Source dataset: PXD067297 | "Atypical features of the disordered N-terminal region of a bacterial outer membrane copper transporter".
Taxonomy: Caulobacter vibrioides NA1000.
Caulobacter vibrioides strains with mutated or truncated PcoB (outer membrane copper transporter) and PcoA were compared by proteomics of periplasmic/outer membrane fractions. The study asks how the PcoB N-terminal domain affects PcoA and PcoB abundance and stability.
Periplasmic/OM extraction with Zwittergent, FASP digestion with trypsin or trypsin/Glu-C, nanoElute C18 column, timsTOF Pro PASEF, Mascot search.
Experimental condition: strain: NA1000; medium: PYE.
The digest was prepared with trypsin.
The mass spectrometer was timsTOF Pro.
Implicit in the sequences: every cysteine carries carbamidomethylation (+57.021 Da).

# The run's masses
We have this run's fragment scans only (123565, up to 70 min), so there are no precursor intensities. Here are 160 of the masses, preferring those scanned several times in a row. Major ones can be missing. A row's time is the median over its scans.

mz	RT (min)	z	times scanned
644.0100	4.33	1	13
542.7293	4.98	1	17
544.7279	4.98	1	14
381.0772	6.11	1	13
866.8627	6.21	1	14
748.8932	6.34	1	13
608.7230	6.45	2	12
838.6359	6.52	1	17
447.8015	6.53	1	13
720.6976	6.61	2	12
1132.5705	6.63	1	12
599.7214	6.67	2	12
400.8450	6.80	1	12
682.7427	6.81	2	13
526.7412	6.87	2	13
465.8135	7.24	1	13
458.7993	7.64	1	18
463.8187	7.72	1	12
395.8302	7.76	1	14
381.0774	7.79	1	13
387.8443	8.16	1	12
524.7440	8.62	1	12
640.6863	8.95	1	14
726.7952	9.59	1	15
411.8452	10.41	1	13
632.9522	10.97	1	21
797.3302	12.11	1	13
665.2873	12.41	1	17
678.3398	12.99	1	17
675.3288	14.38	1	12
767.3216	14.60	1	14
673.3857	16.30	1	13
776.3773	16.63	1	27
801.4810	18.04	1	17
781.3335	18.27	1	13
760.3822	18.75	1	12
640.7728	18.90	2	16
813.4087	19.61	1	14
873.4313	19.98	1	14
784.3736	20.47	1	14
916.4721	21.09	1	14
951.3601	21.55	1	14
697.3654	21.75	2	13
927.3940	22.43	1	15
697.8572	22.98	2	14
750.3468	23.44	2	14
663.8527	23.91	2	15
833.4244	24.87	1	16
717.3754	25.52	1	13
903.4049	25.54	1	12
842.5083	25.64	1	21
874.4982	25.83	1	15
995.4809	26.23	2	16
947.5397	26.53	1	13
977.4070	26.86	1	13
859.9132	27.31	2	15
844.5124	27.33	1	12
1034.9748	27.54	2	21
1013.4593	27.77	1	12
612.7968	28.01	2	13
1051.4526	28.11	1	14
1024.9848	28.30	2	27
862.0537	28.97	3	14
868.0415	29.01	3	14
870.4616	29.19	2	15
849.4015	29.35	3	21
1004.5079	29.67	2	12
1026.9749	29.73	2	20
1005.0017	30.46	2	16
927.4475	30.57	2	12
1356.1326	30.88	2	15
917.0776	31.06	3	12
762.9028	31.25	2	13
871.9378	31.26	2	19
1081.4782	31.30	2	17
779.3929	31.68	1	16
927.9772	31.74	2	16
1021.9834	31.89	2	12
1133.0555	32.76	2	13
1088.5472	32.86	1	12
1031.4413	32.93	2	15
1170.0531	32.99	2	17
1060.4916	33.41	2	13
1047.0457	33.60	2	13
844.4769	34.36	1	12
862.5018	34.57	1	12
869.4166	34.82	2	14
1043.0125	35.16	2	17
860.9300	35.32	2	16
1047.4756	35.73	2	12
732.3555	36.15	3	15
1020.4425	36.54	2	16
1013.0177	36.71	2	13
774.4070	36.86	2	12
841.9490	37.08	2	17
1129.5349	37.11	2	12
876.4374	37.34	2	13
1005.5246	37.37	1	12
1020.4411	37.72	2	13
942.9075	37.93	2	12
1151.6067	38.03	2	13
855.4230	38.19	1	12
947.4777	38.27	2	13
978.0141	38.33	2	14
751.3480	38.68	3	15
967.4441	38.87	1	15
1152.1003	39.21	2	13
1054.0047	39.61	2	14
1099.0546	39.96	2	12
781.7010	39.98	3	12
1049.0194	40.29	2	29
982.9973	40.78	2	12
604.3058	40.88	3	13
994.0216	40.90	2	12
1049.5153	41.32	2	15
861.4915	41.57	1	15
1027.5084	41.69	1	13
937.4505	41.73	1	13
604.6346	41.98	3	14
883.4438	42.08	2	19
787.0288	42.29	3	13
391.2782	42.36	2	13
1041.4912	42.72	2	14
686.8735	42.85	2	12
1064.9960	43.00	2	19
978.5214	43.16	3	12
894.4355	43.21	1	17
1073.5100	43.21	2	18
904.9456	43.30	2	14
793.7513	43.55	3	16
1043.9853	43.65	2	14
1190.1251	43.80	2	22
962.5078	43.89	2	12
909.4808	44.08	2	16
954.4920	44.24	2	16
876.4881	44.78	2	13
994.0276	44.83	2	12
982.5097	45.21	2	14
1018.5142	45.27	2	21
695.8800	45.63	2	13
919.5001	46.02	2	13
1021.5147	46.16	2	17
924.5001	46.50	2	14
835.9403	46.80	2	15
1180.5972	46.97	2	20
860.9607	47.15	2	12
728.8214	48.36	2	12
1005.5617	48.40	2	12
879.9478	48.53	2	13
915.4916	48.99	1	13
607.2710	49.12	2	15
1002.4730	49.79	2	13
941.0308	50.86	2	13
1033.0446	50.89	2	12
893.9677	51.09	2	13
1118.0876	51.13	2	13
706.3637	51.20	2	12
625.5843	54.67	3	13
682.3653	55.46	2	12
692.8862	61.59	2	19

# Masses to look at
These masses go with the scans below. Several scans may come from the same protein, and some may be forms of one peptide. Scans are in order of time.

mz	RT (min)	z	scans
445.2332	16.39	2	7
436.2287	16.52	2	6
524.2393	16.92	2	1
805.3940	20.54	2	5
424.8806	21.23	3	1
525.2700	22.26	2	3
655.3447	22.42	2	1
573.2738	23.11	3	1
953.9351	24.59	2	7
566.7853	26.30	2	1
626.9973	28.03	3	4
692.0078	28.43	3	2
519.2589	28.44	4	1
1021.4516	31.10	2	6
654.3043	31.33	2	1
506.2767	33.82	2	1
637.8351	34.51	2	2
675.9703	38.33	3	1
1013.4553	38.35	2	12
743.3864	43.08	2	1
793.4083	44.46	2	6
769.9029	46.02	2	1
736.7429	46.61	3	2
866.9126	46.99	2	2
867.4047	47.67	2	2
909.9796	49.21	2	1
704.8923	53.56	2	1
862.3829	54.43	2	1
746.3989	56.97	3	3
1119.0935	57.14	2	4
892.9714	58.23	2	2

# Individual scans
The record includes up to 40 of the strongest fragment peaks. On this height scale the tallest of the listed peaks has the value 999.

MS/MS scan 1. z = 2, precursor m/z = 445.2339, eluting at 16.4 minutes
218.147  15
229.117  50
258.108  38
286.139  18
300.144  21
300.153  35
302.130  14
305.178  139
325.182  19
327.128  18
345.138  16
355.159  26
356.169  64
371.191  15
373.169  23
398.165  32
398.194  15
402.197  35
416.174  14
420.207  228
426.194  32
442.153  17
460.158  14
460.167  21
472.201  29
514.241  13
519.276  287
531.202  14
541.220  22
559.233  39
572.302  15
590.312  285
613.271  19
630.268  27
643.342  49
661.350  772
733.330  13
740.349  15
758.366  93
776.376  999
Marked peaks:
ion	m/z
y8	776.376
y7	661.350
y5	519.276
y6	590.312
y4	420.207
y3	305.178
y8-H2O	758.366
b2	229.117
y7-H2O	643.342
int(DAA)	258.108
y4-H2O	402.197
b3	300.153
int(AVDS)	373.169
int(AVD)	286.139
y2	218.147
y6-H2O	572.302
b4	371.191
Best hit: IDAAVDSAK
Conf.: high, 99%
Alternative assignments: none found
From: 2-oxoglutarate-dependent ethylene/succinate-forming enzyme (CCNA_00200, A0A0H3C4P2)

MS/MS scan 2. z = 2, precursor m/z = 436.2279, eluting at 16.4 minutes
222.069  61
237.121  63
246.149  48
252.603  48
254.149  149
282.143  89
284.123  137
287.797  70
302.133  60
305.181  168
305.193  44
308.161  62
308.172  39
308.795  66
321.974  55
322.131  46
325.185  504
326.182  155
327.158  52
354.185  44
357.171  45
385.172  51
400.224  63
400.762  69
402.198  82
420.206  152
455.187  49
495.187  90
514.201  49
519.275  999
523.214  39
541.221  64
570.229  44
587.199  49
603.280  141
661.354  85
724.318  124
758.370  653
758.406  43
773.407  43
Compared with scan 1, this peptide measures about 18.01 Da lighter. The peaks in common include scan 1's y3, y4, y5 and y7. Shifted by that mass: scan 1's b3 to 282.143, y8 to 758.370.
Marked peaks:
ion	m/z
y5	519.275
y8	758.370
y3	305.181
y4	420.206
a3	254.149
int(VDS-H2O)	284.123
b3	282.143
y7	661.354
y4-H2O	402.198
int(VDS)	302.133
Best hit: ID[-18.0106]AAVDSAK
Conf.: fairly high, 90%
Alternative assignments: none found
From: 2-oxoglutarate-dependent ethylene/succinate-forming enzyme (CCNA_00200, A0A0H3C4P2)

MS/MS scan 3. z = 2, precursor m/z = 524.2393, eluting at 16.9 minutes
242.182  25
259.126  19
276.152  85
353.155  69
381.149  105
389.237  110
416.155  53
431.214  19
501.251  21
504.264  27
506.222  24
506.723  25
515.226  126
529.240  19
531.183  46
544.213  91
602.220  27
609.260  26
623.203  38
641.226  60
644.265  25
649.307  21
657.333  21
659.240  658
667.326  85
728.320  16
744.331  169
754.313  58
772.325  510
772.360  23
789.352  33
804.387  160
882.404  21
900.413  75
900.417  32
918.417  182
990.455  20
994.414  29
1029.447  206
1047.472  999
Marked peaks:
ion	m/z
prec	1047.472
b6	659.240
b7	772.325
a7	744.331
y6	804.387
prec-H2O++	515.226
y3	389.237
b4	381.149
b5	544.213
y2	276.152
y5	667.326
a4	353.155
b6-H2O	641.226
b7-H2O	754.313
int(DHY)	416.155
int(DHYD)	531.183
b8	900.417
y4	504.264
y5-H2O	649.307
b8-H2O	882.404
y8	990.455
int(HYDL)	529.240
y2-NH3	259.126
Best hit: GADHYDLKE
Conf.: high, 99%
Alternative assignments: none found
From: 2-oxoglutarate-dependent ethylene/succinate-forming enzyme (CCNA_00200, A0A0H3C4P2)

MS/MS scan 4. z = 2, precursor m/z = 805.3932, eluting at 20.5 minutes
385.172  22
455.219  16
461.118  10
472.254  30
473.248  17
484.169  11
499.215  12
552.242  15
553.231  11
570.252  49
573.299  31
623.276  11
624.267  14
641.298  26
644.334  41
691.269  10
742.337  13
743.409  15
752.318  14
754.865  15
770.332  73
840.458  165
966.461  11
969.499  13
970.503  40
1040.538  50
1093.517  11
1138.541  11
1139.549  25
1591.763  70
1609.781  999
Marked peaks:
ion	m/z
prec	1609.781
y8	840.458
b8	770.332
y10	1040.538
b6	570.252
y6	644.334
y5	573.299
y4	472.254
b4	385.172
y4-NH3	455.219
y15++	754.865
b6-H2O	552.242
y7	743.409
b8-H2O	752.318
b7-NH3	624.267
a8	742.337
y9	969.499
b5	499.215
b6-NH3	553.231
b10	966.461
b7-H2O	623.276
b12	1138.541
Best hit: TPADNAAEPVATPAER
Conf.: high, 99%
Alternative assignments: none found
From: Arginine biosynthesis bifunctional protein ArgJ (argJ, A0A0H3CE38)

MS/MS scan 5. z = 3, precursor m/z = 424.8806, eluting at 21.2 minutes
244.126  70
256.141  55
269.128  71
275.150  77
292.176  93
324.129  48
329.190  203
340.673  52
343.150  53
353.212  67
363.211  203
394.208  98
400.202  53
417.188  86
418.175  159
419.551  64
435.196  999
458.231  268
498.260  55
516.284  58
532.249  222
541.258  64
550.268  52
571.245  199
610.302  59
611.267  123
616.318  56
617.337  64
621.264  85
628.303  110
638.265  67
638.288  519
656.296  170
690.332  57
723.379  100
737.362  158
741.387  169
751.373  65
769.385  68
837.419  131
Marked peaks:
ion	m/z
b3	435.196
y4	458.231
b4	532.249
y3	329.190
y7	741.387
b3-NH3	418.175
y6-NH3	611.267
y6	628.303
y7-H2O	723.379
a2	292.176
b3-H2O	417.188
Best hit: RYDPLT[-18.0106]SEGPR
Conf.: low, 50%
Alternative assignments: RYDPLTS[-18.0106]EGPR (very low, 35%)
From: TonB1 protein (tonB1, A0A0H3C912)

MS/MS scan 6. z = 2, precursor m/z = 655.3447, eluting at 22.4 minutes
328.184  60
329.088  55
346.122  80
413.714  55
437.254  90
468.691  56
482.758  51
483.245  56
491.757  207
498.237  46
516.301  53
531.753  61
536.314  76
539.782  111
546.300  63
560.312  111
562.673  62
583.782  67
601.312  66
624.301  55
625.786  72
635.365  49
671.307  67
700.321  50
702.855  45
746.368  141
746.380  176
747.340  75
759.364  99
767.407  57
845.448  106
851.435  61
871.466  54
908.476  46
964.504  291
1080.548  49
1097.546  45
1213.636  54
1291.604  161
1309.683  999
Marked peaks:
ion	m/z
prec	1309.683
y10-H2O	964.504
y10++	491.757
y8	746.380
y6	560.312
y9	845.448
b5-H2O	546.300
b3	328.184
b10++	483.245
y10-H2O++	482.758
y11	1097.546
Best hit: VLDHVADAGSGLR
Conf.: high, 99%
Alternative assignments: none found
From: Methyltransferase (CCNA_01415, A0A0H3C813)

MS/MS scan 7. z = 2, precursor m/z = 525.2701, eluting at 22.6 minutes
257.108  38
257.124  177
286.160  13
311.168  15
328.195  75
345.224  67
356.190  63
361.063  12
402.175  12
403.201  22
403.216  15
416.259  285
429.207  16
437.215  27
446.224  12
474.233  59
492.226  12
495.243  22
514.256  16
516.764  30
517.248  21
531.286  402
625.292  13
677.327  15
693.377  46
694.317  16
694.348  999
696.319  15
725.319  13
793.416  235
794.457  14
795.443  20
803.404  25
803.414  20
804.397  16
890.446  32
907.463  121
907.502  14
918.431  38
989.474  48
Marked peaks:
ion	m/z
y6	694.348
y5	531.286
y4	416.259
y7	793.416
b3	257.124
y8	907.463
y3-NH3	328.195
y3	345.224
b4	356.190
y5-NH3	514.256
y6-NH3	677.327
Best hit: AANVYDAGIR
Conf.: high, 99%
Alternative assignments: none found
From: Methyltransferase (CCNA_01415, A0A0H3C813)

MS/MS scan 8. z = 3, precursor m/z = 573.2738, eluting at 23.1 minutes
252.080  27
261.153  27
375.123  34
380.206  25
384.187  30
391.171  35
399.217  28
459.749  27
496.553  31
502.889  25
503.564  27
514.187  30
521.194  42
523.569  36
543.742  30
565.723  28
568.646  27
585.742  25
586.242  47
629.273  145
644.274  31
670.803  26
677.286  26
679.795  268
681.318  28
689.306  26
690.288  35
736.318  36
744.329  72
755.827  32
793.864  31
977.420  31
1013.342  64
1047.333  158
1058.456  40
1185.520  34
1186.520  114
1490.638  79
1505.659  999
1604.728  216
Marked peaks:
ion	m/z
y12	1505.659
y11++	679.795
y13	1604.728
y10++	629.273
y9	1186.520
y12-H2O++	744.329
int(HDMH)	521.194
y8	1058.456
y6++	391.171
y13-H2O++	793.864
y5	644.274
y2	261.153
y11-H2O++	670.803
Best hit: LVFTAQNYHDMHNK
Conf.: high, 99%
Alternative assignments: none found
From: Methyltransferase (CCNA_01415, A0A0H3C813)

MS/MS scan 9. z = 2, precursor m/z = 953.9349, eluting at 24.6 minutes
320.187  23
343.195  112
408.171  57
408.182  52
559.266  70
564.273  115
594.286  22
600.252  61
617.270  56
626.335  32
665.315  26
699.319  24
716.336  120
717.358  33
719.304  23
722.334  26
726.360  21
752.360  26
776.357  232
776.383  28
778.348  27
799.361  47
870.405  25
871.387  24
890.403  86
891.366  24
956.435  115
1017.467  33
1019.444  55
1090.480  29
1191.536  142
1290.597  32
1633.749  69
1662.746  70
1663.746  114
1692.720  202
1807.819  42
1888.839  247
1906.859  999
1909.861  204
Marked peaks:
ion	m/z
prec	1906.859
y6	776.357
y14	1692.720
y10	1191.536
b6	716.336
y4	564.273
b14 13C	1663.746
b3	343.195
y7	890.403
b14	1662.746
b5-NH3	600.252
y3	408.171
b5	617.270
y8	1019.444
b7-H2O	799.361
b9	1017.467
y11	1290.597
y9	1090.480
b8-H2O	870.405
b6-NH3	699.319
b8-NH3	871.387
Best hit: TLQNCVTAENPDRYPE
Conf.: high, 99%
Alternative assignments: none found
From: 2-oxoglutarate-dependent ethylene/succinate-forming enzyme (CCNA_00200, A0A0H3C4P2)

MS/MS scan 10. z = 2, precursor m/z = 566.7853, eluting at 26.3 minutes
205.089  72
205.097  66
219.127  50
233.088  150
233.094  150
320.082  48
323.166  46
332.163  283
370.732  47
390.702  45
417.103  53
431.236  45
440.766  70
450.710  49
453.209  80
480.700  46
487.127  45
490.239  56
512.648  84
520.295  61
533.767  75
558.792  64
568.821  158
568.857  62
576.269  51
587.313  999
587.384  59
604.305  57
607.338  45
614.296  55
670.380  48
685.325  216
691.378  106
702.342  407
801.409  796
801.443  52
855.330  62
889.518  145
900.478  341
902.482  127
Marked peaks:
ion	m/z
y5	587.313
y7	801.409
y6	702.342
y8	900.478
b3	332.163
b2	233.094
b4	431.236
Best hit: TMVVDPESVR
Conf.: fairly high, 90%
Alternative assignments: none found
From: DUF484 domain-containing protein (CCNA_00350, A0A0H3C6L2)

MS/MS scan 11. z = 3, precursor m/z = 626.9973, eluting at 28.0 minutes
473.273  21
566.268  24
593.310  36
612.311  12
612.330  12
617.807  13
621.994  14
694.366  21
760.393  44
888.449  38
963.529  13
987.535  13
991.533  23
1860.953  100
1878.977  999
Marked peaks:
ion	m/z
prec	1878.977
y7	760.393
y8	888.449
y11++	593.310
b4	566.268
b8	991.533
b5	694.366
b10++	617.807
y9	987.535
Best hit: RDFFKPTVQDGNSVLR
Conf.: fairly high, 90%
Alternative assignments: none found
From: 2-oxoglutarate-dependent ethylene/succinate-forming enzyme (CCNA_00200, A0A0H3C4P2)

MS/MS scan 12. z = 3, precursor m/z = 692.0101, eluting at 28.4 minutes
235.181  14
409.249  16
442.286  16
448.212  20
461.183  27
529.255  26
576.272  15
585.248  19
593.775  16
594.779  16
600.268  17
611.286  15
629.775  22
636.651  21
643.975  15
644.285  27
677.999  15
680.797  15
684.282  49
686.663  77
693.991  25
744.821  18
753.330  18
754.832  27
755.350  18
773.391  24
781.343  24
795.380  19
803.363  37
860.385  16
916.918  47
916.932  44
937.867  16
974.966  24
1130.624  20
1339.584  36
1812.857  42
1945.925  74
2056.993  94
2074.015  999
Marked peaks:
ion	m/z
prec	2074.015
y16	1945.925
y15++	916.918
y5	644.285
y4	529.255
y6	781.343
b13++	773.391
b10	1130.624
y9-NH3++	585.248
y12++	753.330
y12-NH3++	744.821
b7++	409.249
Best hit: KLDLVFTAQNYHDMHNK
Conf.: high, 99%
Alternative assignments: none found
From: Methyltransferase (CCNA_01415, A0A0H3C813)

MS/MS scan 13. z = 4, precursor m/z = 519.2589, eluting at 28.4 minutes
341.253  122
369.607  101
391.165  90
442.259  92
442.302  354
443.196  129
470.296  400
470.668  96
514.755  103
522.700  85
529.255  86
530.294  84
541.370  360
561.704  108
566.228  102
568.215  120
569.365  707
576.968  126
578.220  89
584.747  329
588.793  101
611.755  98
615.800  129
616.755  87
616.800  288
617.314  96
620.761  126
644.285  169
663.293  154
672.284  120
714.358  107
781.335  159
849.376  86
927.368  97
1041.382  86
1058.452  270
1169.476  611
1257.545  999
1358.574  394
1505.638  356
Same neutral mass as scan 12, in a different charge state and at about the same time. Shared peaks include scan 12's y4, y5 and y6.
Marked peaks:
ion	m/z
y10	1257.545
b5	569.365
y9-NH3	1169.476
b4	470.296
y11	1358.574
a5	541.370
y12	1505.638
a4	442.302
y9-H2O++	584.747
y8	1058.452
y5	644.285
y6	781.335
y10-NH3++	620.761
prec-H2O++++	514.755
y7-NH3	927.368
y4	529.255
Best hit: KLDLVFTAQNYHDMHNK
Conf.: high, 99%
Alternative assignments: none found
From: Methyltransferase (CCNA_01415, A0A0H3C813)

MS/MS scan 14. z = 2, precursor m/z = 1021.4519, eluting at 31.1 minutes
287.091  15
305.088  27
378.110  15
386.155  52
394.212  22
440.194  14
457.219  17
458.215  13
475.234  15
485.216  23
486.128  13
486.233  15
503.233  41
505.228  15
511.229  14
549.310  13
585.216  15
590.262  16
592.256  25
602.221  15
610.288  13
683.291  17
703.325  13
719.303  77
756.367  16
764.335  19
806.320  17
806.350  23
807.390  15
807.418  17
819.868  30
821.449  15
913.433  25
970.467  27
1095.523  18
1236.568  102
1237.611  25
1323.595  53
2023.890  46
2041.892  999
Marked peaks:
ion	m/z
prec	2041.892
y12	1236.568
b7	719.303
y13	1323.595
b4-H2O	386.155
b5	503.233
y16++	819.868
b3	305.088
b5-H2O	485.216
b8	806.320
b6	590.262
a5	475.234
Best hit: GCSVVSESPADM[+15.9949]GFGDAAIR
Conf.: fairly high, 90%
Alternative assignments: none found
From: TonB1 protein (tonB1, A0A0H3C912)

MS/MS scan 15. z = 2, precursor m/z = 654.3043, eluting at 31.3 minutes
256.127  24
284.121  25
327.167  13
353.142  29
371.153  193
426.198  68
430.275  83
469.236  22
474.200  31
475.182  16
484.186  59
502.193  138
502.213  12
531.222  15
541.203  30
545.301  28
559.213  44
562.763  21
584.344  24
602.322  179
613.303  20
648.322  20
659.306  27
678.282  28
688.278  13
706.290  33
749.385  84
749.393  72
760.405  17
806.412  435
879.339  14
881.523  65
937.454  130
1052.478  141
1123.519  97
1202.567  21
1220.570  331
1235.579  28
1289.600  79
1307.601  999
Marked peaks:
ion	m/z
prec	1307.601
y8	806.412
y12	1220.570
b4	371.153
y6	602.322
y10	1052.478
b5	502.193
y9	937.454
y11	1123.519
y4	430.275
y7	749.393
b5-H2O	484.186
b6	559.213
b7	706.290
a5	474.200
b6-H2O	541.203
b4-H2O	353.142
y5	545.301
int(PAD)	284.121
b3	256.127
y9++	469.236
y12-H2O	1202.567
a6	531.222
b7-H2O	688.278
Best hit: SPADMGFGDAAIR
Conf.: high, 99%
Alternative assignments: none found
From: TonB1 protein (tonB1, A0A0H3C912)

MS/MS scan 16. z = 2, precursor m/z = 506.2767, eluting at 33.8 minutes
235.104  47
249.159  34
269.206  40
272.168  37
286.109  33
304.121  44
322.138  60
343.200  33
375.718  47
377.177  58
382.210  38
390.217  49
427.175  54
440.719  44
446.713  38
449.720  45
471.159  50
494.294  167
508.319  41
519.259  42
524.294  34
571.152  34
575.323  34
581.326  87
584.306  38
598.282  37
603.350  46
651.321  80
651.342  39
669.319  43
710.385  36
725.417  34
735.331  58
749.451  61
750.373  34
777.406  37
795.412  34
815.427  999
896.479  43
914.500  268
Marked peaks:
ion	m/z
y7	815.427
y8	914.500
y4	494.294
y5	581.326
int(SFS)	322.138
y8-H2O	896.479
y6-H2O	710.385
Best hit: PVSFSLYAK
Conf.: fairly high, 95%
Alternative assignments: none found
From: 2-oxoglutarate-dependent ethylene/succinate-forming enzyme (CCNA_00200, A0A0H3C4P2)

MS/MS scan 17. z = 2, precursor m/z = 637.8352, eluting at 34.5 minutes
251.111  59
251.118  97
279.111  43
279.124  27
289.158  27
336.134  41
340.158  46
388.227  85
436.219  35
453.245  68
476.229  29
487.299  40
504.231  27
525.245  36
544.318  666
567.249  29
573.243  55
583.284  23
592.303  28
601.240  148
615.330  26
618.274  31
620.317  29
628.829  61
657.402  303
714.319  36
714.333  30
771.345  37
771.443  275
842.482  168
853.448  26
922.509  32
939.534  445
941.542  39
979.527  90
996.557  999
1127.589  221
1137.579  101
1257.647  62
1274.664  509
Marked peaks:
ion	m/z
y10	996.557
y5	544.318
prec	1274.664
y9	939.534
y6	657.402
y7	771.443
y11	1127.589
y8	842.482
b6-NH3	601.240
a2	251.118
y10-NH3	979.527
y3	388.227
int(PANLG)	453.245
prec-H2O++	628.829
int(GPAN)	340.158
b2	279.111
b3	336.134
y4	487.299
b8-NH3	771.345
y9-NH3	922.509
b6	618.274
b7-NH3	714.333
a5	476.229
y2	289.158
b5	504.231
Best hit: FMGPANLGVVNR
Conf.: high, 99%
Alternative assignments: none found
From: Methyltransferase (CCNA_01415, A0A0H3C813)

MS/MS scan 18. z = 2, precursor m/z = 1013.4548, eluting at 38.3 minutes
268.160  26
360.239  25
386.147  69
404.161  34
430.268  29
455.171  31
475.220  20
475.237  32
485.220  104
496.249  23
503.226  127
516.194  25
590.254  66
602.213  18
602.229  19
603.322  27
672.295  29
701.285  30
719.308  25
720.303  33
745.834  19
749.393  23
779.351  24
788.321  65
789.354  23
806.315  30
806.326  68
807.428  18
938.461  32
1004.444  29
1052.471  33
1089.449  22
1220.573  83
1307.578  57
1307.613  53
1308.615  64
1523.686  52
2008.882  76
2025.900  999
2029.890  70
Against scan 14, the neutral mass is about 15.99 Da lighter. Shared peaks include scan 14's b5, b6, b7 and b8. Shifted by that mass: scan 14's y12 to 1220.573, y13 to 1307.613.
Marked peaks:
ion	m/z
prec	2025.900
b5	503.226
b5-H2O	485.220
y12	1220.573
b4-H2O	386.147
b8	806.326
b6	590.254
b8-H2O	788.321
y13 13C	1308.615
y13	1307.613
y15	1523.686
b4	404.161
y10	1052.471
b7-H2O	701.285
prec-H2O++	1004.444
b7	719.308
y7	749.393
b11	1089.449
Best hit: GCSVVSESPADMGFGDAAIR
Conf.: fairly high, 90%
Alternative assignments: none found
From: TonB1 protein (tonB1, A0A0H3C912)

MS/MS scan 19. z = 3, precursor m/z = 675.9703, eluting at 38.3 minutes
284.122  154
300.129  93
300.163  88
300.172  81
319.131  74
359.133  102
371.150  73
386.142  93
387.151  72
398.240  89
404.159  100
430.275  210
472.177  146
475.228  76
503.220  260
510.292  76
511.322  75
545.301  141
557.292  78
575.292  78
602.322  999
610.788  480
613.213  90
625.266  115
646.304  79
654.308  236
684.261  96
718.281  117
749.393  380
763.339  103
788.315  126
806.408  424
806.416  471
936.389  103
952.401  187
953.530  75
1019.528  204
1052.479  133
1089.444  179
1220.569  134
The same neutral mass as scan 18, at another charge and at about the same time. Shared peaks include that scan's b4, b5, b11, y7, y10 and y12.
Marked peaks:
ion	m/z
y6	602.322
y12++	610.788
y8	806.416
y7	749.393
b5	503.220
y13++	654.308
y4	430.275
b11	1089.444
int(PAD)	284.122
y5	545.301
y12	1220.569
y10	1052.479
b8-H2O	788.315
b4	404.159
b4-H2O	386.142
a5	475.228
Best hit: GCSVVSESPADMGFGDAAIR
Conf.: high, 99%
Alternative assignments: none found
From: TonB1 protein (tonB1, A0A0H3C912)

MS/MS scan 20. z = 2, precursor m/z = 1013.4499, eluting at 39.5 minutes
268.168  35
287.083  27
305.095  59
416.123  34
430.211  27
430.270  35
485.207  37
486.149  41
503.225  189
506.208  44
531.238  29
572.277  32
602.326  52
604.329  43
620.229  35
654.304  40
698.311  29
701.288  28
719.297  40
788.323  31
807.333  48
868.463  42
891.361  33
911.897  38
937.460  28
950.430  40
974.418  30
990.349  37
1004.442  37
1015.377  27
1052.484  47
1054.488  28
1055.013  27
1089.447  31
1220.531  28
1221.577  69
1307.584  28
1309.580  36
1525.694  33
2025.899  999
The same neutral mass as scan 19, in a different charge state. Recurring here: that scan's b5, b11, y4, y6, y10 and y13++.
Marked peaks:
ion	m/z
prec	2025.899
b5	503.225
b3	305.095
y6	602.326
y10	1052.484
y13++	654.304
b7	719.297
prec-H2O++	1004.442
y4	430.270
b8-H2O	788.323
b11	1089.447
b10	974.418
b7-H2O	701.288
y13	1307.584
y9	937.460
b3-H2O	287.083
Best hit: GCSVVSESPADMGFGDAAIR
Conf.: fairly high, 90%
Alternative assignments: none found
From: TonB1 protein (tonB1, A0A0H3C912)

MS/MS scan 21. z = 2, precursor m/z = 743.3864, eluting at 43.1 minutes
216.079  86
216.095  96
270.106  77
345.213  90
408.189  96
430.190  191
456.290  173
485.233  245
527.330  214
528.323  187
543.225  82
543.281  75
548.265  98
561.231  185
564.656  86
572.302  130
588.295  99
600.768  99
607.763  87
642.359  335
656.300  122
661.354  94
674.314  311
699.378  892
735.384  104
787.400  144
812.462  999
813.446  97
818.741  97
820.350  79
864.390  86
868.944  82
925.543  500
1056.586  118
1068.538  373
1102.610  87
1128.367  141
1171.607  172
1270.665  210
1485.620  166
Marked peaks:
ion	m/z
y8	812.462
y7	699.378
y9	925.543
y6	642.359
b6	674.314
y5	527.330
y12	1270.665
b4	430.190
b5	561.231
y4	456.290
y11	1171.607
b7	787.400
b6-H2O	656.300
y10	1056.586
b2	216.095
b5-H2O	543.225
Best hit: SQVDMLLGDAPIAR
Conf.: high, 99%
Alternative assignments: none found
From: DUF484 domain-containing protein (CCNA_00350, A0A0H3C6L2)

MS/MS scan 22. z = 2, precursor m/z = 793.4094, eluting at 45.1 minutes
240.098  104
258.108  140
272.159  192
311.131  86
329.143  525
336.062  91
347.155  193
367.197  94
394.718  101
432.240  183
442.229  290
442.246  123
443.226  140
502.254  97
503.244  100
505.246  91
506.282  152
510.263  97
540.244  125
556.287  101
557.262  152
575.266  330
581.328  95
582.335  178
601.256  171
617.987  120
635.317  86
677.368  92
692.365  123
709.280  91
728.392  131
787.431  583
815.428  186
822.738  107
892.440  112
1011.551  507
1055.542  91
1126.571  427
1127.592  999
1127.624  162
Marked peaks:
ion	m/z
b4-H2O	329.143
y9	1011.551
y10	1126.571
b6	575.266
b5-H2O	442.229
b4	347.155
int(SAI)	272.159
y7	815.428
y9++	506.282
b6-H2O	557.262
b3-H2O	258.108
y6	728.392
y5	581.328
Best hit: STSAIDPVSFSLYAK
Conf.: fairly high, 90%
Alternative assignments: none found
From: 2-oxoglutarate-dependent ethylene/succinate-forming enzyme (CCNA_00200, A0A0H3C4P2)

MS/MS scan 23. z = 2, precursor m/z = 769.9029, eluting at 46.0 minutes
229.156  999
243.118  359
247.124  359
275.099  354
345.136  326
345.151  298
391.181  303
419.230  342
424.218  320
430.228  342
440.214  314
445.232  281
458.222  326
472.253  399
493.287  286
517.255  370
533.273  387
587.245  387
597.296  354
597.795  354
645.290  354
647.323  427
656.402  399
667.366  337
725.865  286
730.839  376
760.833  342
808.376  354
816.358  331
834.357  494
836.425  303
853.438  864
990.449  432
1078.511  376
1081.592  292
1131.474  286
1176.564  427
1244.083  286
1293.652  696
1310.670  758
Marked peaks:
ion	m/z
y2	229.156
b14	1310.670
b14-NH3	1293.652
y6	656.402
b9-H2O	808.376
b5	458.222
b5-H2O	440.214
y11	1081.592
Best hit: TLDGAPVDGGQVTVPL
Conf.: low, 60%
Alternative assignments: none found
From: TonB1 protein (tonB1, A0A0H3C912), if the peptide is right

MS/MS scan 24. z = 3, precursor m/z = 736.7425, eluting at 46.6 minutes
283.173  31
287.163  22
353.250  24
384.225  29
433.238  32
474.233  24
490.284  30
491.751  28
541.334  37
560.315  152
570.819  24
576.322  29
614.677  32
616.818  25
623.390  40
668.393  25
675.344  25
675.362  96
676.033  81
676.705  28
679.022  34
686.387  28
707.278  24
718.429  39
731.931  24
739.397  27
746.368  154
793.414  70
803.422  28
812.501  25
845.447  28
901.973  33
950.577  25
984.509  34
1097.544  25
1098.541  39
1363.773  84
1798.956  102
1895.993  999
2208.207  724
Relative to scan 6, the neutral mass is about 898.53 Da heavier. Recurring here: scan 6's y6, y8, y9, y10++ and y11.
Marked peaks:
ion	m/z
y19	1895.993
prec	2208.207
y8	746.368
y6	560.315
y18	1798.956
b13	1363.773
y15++	793.414
b7	623.390
y10++	491.751
y9	845.447
y7	675.344
y11	1097.544
int(PGGVY)	474.233
b14++	731.931
Best hit: ALKPGGVYLVLDHVADAGSGLR
Conf.: fairly high, 90%
Alternative assignments: none found
From: Methyltransferase (CCNA_01415, A0A0H3C813)

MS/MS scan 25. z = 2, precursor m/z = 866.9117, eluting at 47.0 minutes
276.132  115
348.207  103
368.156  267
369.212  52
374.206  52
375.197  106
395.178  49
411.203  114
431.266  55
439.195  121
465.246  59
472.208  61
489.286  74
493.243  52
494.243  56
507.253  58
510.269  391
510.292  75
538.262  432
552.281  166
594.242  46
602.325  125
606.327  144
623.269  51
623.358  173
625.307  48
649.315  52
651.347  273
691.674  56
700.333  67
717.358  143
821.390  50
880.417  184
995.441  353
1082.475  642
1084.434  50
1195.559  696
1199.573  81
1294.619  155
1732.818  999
Marked peaks:
ion	m/z
prec	1732.818
y10	1195.559
y9	1082.475
b5	538.262
a5	510.269
y8	995.441
b6	651.347
b3	368.156
y7	880.417
a6	623.358
y11	1294.619
y6	717.358
y5	602.325
b4	439.195
int(GFA)	276.132
a4	411.203
y6-NH3	700.333
y4-NH3	472.208
int(FAVL)	431.266
Best hit: YGFAVLSDYDLDQAR
Conf.: high, 99%
Alternative assignments: none found
From: 2-oxoglutarate-dependent ethylene/succinate-forming enzyme (CCNA_00200, A0A0H3C4P2)

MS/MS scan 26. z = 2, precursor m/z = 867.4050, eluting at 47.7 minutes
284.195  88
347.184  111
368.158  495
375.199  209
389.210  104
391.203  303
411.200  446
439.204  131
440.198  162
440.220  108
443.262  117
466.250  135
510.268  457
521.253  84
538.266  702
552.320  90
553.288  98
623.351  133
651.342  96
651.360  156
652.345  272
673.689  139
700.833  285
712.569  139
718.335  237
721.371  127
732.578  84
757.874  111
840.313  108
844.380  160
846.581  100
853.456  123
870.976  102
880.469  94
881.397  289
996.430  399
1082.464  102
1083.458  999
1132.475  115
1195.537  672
Compared with scan 25, this peptide measures about 0.99 Da heavier. Recurring here: that scan's b3, b4, b5 and b6. Moved by the same mass: scan 25's y6 to 718.335, y7 to 881.397, y8 to 996.430, y9 to 1083.458.
Marked peaks:
ion	m/z
y9	1083.458
b5	538.266
b3	368.158
a5	510.268
a4	411.200
y8	996.430
y7	881.397
y6	718.335
y3	375.199
a6	623.351
b4	439.204
b6	651.342
int(AVL)	284.195
Best hit: YGFAVLSDYDLDQ[+0.9840]AR
Conf.: fairly high, 95%
Alternative assignments: none found
From: 2-oxoglutarate-dependent ethylene/succinate-forming enzyme (CCNA_00200, A0A0H3C4P2)

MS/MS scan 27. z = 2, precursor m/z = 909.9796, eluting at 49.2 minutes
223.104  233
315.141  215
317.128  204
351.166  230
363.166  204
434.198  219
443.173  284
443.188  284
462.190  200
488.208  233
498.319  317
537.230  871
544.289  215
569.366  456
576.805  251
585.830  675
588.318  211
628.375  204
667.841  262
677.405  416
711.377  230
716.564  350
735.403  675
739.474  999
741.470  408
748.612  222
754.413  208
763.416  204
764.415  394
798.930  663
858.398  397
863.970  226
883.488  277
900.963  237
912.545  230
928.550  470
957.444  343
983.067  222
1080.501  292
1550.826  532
Marked peaks: none made
Best hit: none found

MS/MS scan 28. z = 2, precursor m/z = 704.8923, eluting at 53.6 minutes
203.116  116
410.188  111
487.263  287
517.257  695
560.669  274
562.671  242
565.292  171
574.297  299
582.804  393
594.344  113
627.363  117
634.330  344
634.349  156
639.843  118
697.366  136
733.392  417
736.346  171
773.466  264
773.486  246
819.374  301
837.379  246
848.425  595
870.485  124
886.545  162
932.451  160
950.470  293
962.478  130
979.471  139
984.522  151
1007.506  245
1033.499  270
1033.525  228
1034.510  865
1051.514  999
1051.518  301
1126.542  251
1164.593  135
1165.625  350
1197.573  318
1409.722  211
Marked peaks:
ion	m/z
b11-NH3	1034.510
b11-H2O++	517.257
b12++	582.804
b9-H2O	819.374
b11	1051.518
b12-NH3++	574.297
b10	950.470
b11-H2O	1033.499
b9	837.379
b8	736.346
b10-H2O	932.451
b12	1164.593
b9-H2O++	410.188
Best hit: AGAHGDINTITLLL
Conf.: medium, 80%
Alternative assignments: none found
From: 2-oxoglutarate-dependent ethylene/succinate-forming enzyme (CCNA_00200, A0A0H3C4P2), if the peptide is right

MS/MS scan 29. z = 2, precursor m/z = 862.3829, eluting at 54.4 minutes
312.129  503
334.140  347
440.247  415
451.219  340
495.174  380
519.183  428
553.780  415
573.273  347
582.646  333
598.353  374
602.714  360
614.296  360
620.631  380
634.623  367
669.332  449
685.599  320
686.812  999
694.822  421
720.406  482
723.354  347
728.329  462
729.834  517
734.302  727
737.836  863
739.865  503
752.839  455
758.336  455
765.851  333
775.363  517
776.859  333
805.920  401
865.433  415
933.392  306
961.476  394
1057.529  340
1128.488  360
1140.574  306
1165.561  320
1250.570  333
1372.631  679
Marked peaks:
ion	m/z
y11++	686.812
y11	1372.631
y12-H2O++	728.329
y4-H2O	495.174
y9	1128.488
b3-H2O	334.140
b9	1140.574
Best hit: YSTPFFLHFASDYE
Conf.: low, 60%
Alternative assignments: none found
From: 2-oxoglutarate-dependent ethylene/succinate-forming enzyme (CCNA_00200, A0A0H3C4P2), if the peptide is right

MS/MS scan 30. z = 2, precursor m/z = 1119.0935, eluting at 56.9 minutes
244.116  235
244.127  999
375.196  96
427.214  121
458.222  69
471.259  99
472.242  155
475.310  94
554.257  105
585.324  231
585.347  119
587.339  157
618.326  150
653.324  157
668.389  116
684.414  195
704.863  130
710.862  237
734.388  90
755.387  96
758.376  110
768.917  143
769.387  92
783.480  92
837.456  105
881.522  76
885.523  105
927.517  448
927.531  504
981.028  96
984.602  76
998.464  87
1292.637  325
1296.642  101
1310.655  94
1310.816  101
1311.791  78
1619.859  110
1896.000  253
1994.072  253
Marked peaks:
ion	m/z
y2	244.127
y8	927.531
b14-H2O	1292.637
b20	1994.072
y5	618.326
b17	1619.859
int(PVDGGQ)	554.257
y4	471.259
b14	1310.655
b8	769.387
b5	458.222
Best hit: TLDGAPVDGGQVTVPLVFQVPQ
Conf.: fairly high, 90%
Alternative assignments: none found
From: TonB1 protein (tonB1, A0A0H3C912)

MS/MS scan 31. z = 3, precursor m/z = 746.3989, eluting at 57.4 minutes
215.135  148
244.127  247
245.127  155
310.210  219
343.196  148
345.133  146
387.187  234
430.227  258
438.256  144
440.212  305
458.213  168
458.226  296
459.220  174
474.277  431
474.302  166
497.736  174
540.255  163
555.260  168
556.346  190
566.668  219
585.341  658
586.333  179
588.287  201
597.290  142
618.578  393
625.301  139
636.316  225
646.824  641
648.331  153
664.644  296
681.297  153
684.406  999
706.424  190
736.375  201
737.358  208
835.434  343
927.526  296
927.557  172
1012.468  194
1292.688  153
Same neutral mass as scan 30, in a different charge state and at about the same time. Shared peaks include scan 30's b5, y2 and y8.
Marked peaks:
ion	m/z
b5-H2O	440.212
b5	458.226
y8	927.526
a5	430.227
y2	244.127
b4	387.187
y3	343.196
Best hit: TLDGAPVDGGQVTVPLVFQVPQ
Conf.: low, 60%
Alternative assignments: none found
From: TonB1 protein (tonB1, A0A0H3C912), if the peptide is right

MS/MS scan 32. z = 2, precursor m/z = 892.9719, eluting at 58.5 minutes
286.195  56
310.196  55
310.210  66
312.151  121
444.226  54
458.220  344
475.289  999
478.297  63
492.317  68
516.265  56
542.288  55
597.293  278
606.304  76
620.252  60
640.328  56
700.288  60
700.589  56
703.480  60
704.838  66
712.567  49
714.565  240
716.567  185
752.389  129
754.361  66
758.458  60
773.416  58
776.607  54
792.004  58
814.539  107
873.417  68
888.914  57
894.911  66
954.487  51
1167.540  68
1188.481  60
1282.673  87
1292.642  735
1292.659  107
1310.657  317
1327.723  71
Relative to scan 30, the neutral mass is about 452.24 Da lighter. The peaks in common include that scan's b5 and b14. Moved by the same mass: that scan's y8 to 475.289 (y4 here).
Marked peaks:
ion	m/z
y4	475.289
b14-H2O	1292.642
b5	458.220
b14	1310.657
b3-H2O	312.151
y13	1327.723
int(VPL)	310.210
Best hit: TLDGAPVDGGQVTVPLVF
Conf.: low, 60%
Alternative assignments: none found
From: TonB1 protein (tonB1, A0A0H3C912), if the peptide is right

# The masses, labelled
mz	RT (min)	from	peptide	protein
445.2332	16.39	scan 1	IDAAVDSAK	2-oxoglutarate-dependent ethylene/succinate-forming enzyme (A0A0H3C4P2)
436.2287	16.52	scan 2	ID[-18.0106]AAVDSAK	2-oxoglutarate-dependent ethylene/succinate-forming enzyme (A0A0H3C4P2)
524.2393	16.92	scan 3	GADHYDLKE	2-oxoglutarate-dependent ethylene/succinate-forming enzyme (A0A0H3C4P2)
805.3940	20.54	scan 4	TPADNAAEPVATPAER	argJ
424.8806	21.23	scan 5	RYDPLT[-18.0106]SEGPR (site uncertain)	tonB1
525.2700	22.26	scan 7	AANVYDAGIR	Methyltransferase (A0A0H3C813)
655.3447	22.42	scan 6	VLDHVADAGSGLR	Methyltransferase (A0A0H3C813)
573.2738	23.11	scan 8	LVFTAQNYHDMHNK	Methyltransferase (A0A0H3C813)
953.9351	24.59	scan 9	TLQNCVTAENPDRYPE	2-oxoglutarate-dependent ethylene/succinate-forming enzyme (A0A0H3C4P2)
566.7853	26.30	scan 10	TMVVDPESVR	DUF484 domain-containing protein (A0A0H3C6L2)
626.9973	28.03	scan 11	RDFFKPTVQDGNSVLR	2-oxoglutarate-dependent ethylene/succinate-forming enzyme (A0A0H3C4P2)
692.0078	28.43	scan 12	KLDLVFTAQNYHDMHNK	Methyltransferase (A0A0H3C813)
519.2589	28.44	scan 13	KLDLVFTAQNYHDMHNK	Methyltransferase (A0A0H3C813)
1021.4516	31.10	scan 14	GCSVVSESPADM[+15.9949]GFGDAAIR	tonB1
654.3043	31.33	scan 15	SPADMGFGDAAIR	tonB1
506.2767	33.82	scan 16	PVSFSLYAK	2-oxoglutarate-dependent ethylene/succinate-forming enzyme (A0A0H3C4P2)
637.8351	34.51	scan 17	FMGPANLGVVNR	Methyltransferase (A0A0H3C813)
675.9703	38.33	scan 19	GCSVVSESPADMGFGDAAIR	tonB1
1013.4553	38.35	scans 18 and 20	GCSVVSESPADMGFGDAAIR	tonB1
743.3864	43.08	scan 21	SQVDMLLGDAPIAR	DUF484 domain-containing protein (A0A0H3C6L2)
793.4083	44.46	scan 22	STSAIDPVSFSLYAK	2-oxoglutarate-dependent ethylene/succinate-forming enzyme (A0A0H3C4P2)
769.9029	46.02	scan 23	TLDGAPVDGGQVTVPL (uncertain)	tonB1, if the peptide is right
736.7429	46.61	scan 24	ALKPGGVYLVLDHVADAGSGLR	Methyltransferase (A0A0H3C813)
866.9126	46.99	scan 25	YGFAVLSDYDLDQAR	2-oxoglutarate-dependent ethylene/succinate-forming enzyme (A0A0H3C4P2)
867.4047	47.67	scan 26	YGFAVLSDYDLDQ[+0.9840]AR	2-oxoglutarate-dependent ethylene/succinate-forming enzyme (A0A0H3C4P2)
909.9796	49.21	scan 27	unknown	-
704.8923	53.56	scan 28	AGAHGDINTITLLL (uncertain)	2-oxoglutarate-dependent ethylene/succinate-forming enzyme (A0A0H3C4P2), if the peptide is right
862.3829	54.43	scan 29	YSTPFFLHFASDYE (uncertain)	2-oxoglutarate-dependent ethylene/succinate-forming enzyme (A0A0H3C4P2), if the peptide is right
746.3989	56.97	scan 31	TLDGAPVDGGQVTVPLVFQVPQ (uncertain)	tonB1, if the peptide is right
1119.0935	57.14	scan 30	TLDGAPVDGGQVTVPLVFQVPQ	tonB1
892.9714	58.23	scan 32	TLDGAPVDGGQVTVPLVF (uncertain)	tonB1, if the peptide is right

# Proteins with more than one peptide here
- Scans 1, 2, 3, 9, 11, 16, 22, 25 and 26: 7 peptides of 2-oxoglutarate-dependent ethylene/succinate-forming enzyme (CCNA_00200, A0A0H3C4P2). These scans cover residues 2-16, 32-55, 88-96, 156-171 and 278-293 of its 311 residues. Scans 28 and 29 may belong here too.
- Scans 5, 14, 15, 18, 19, 20 and 30: 4 peptides of TonB1 protein (tonB1, A0A0H3C912). These scans cover residues 11-21, 192-211 and 222-243 of its 243 residues. Scans 23, 31 and 32 may belong here too.
- Scans 6, 7, 8, 12, 13, 17 and 24: 6 peptides of Methyltransferase (CCNA_01415, A0A0H3C813). These scans cover residues 148-176, 181-202 and 241-250 of its 265 residues.
- Scans 10 and 21: 2 peptides of DUF484 domain-containing protein (CCNA_00350, A0A0H3C6L2). These scans cover residues 10-19 and 140-153 of its 226 residues.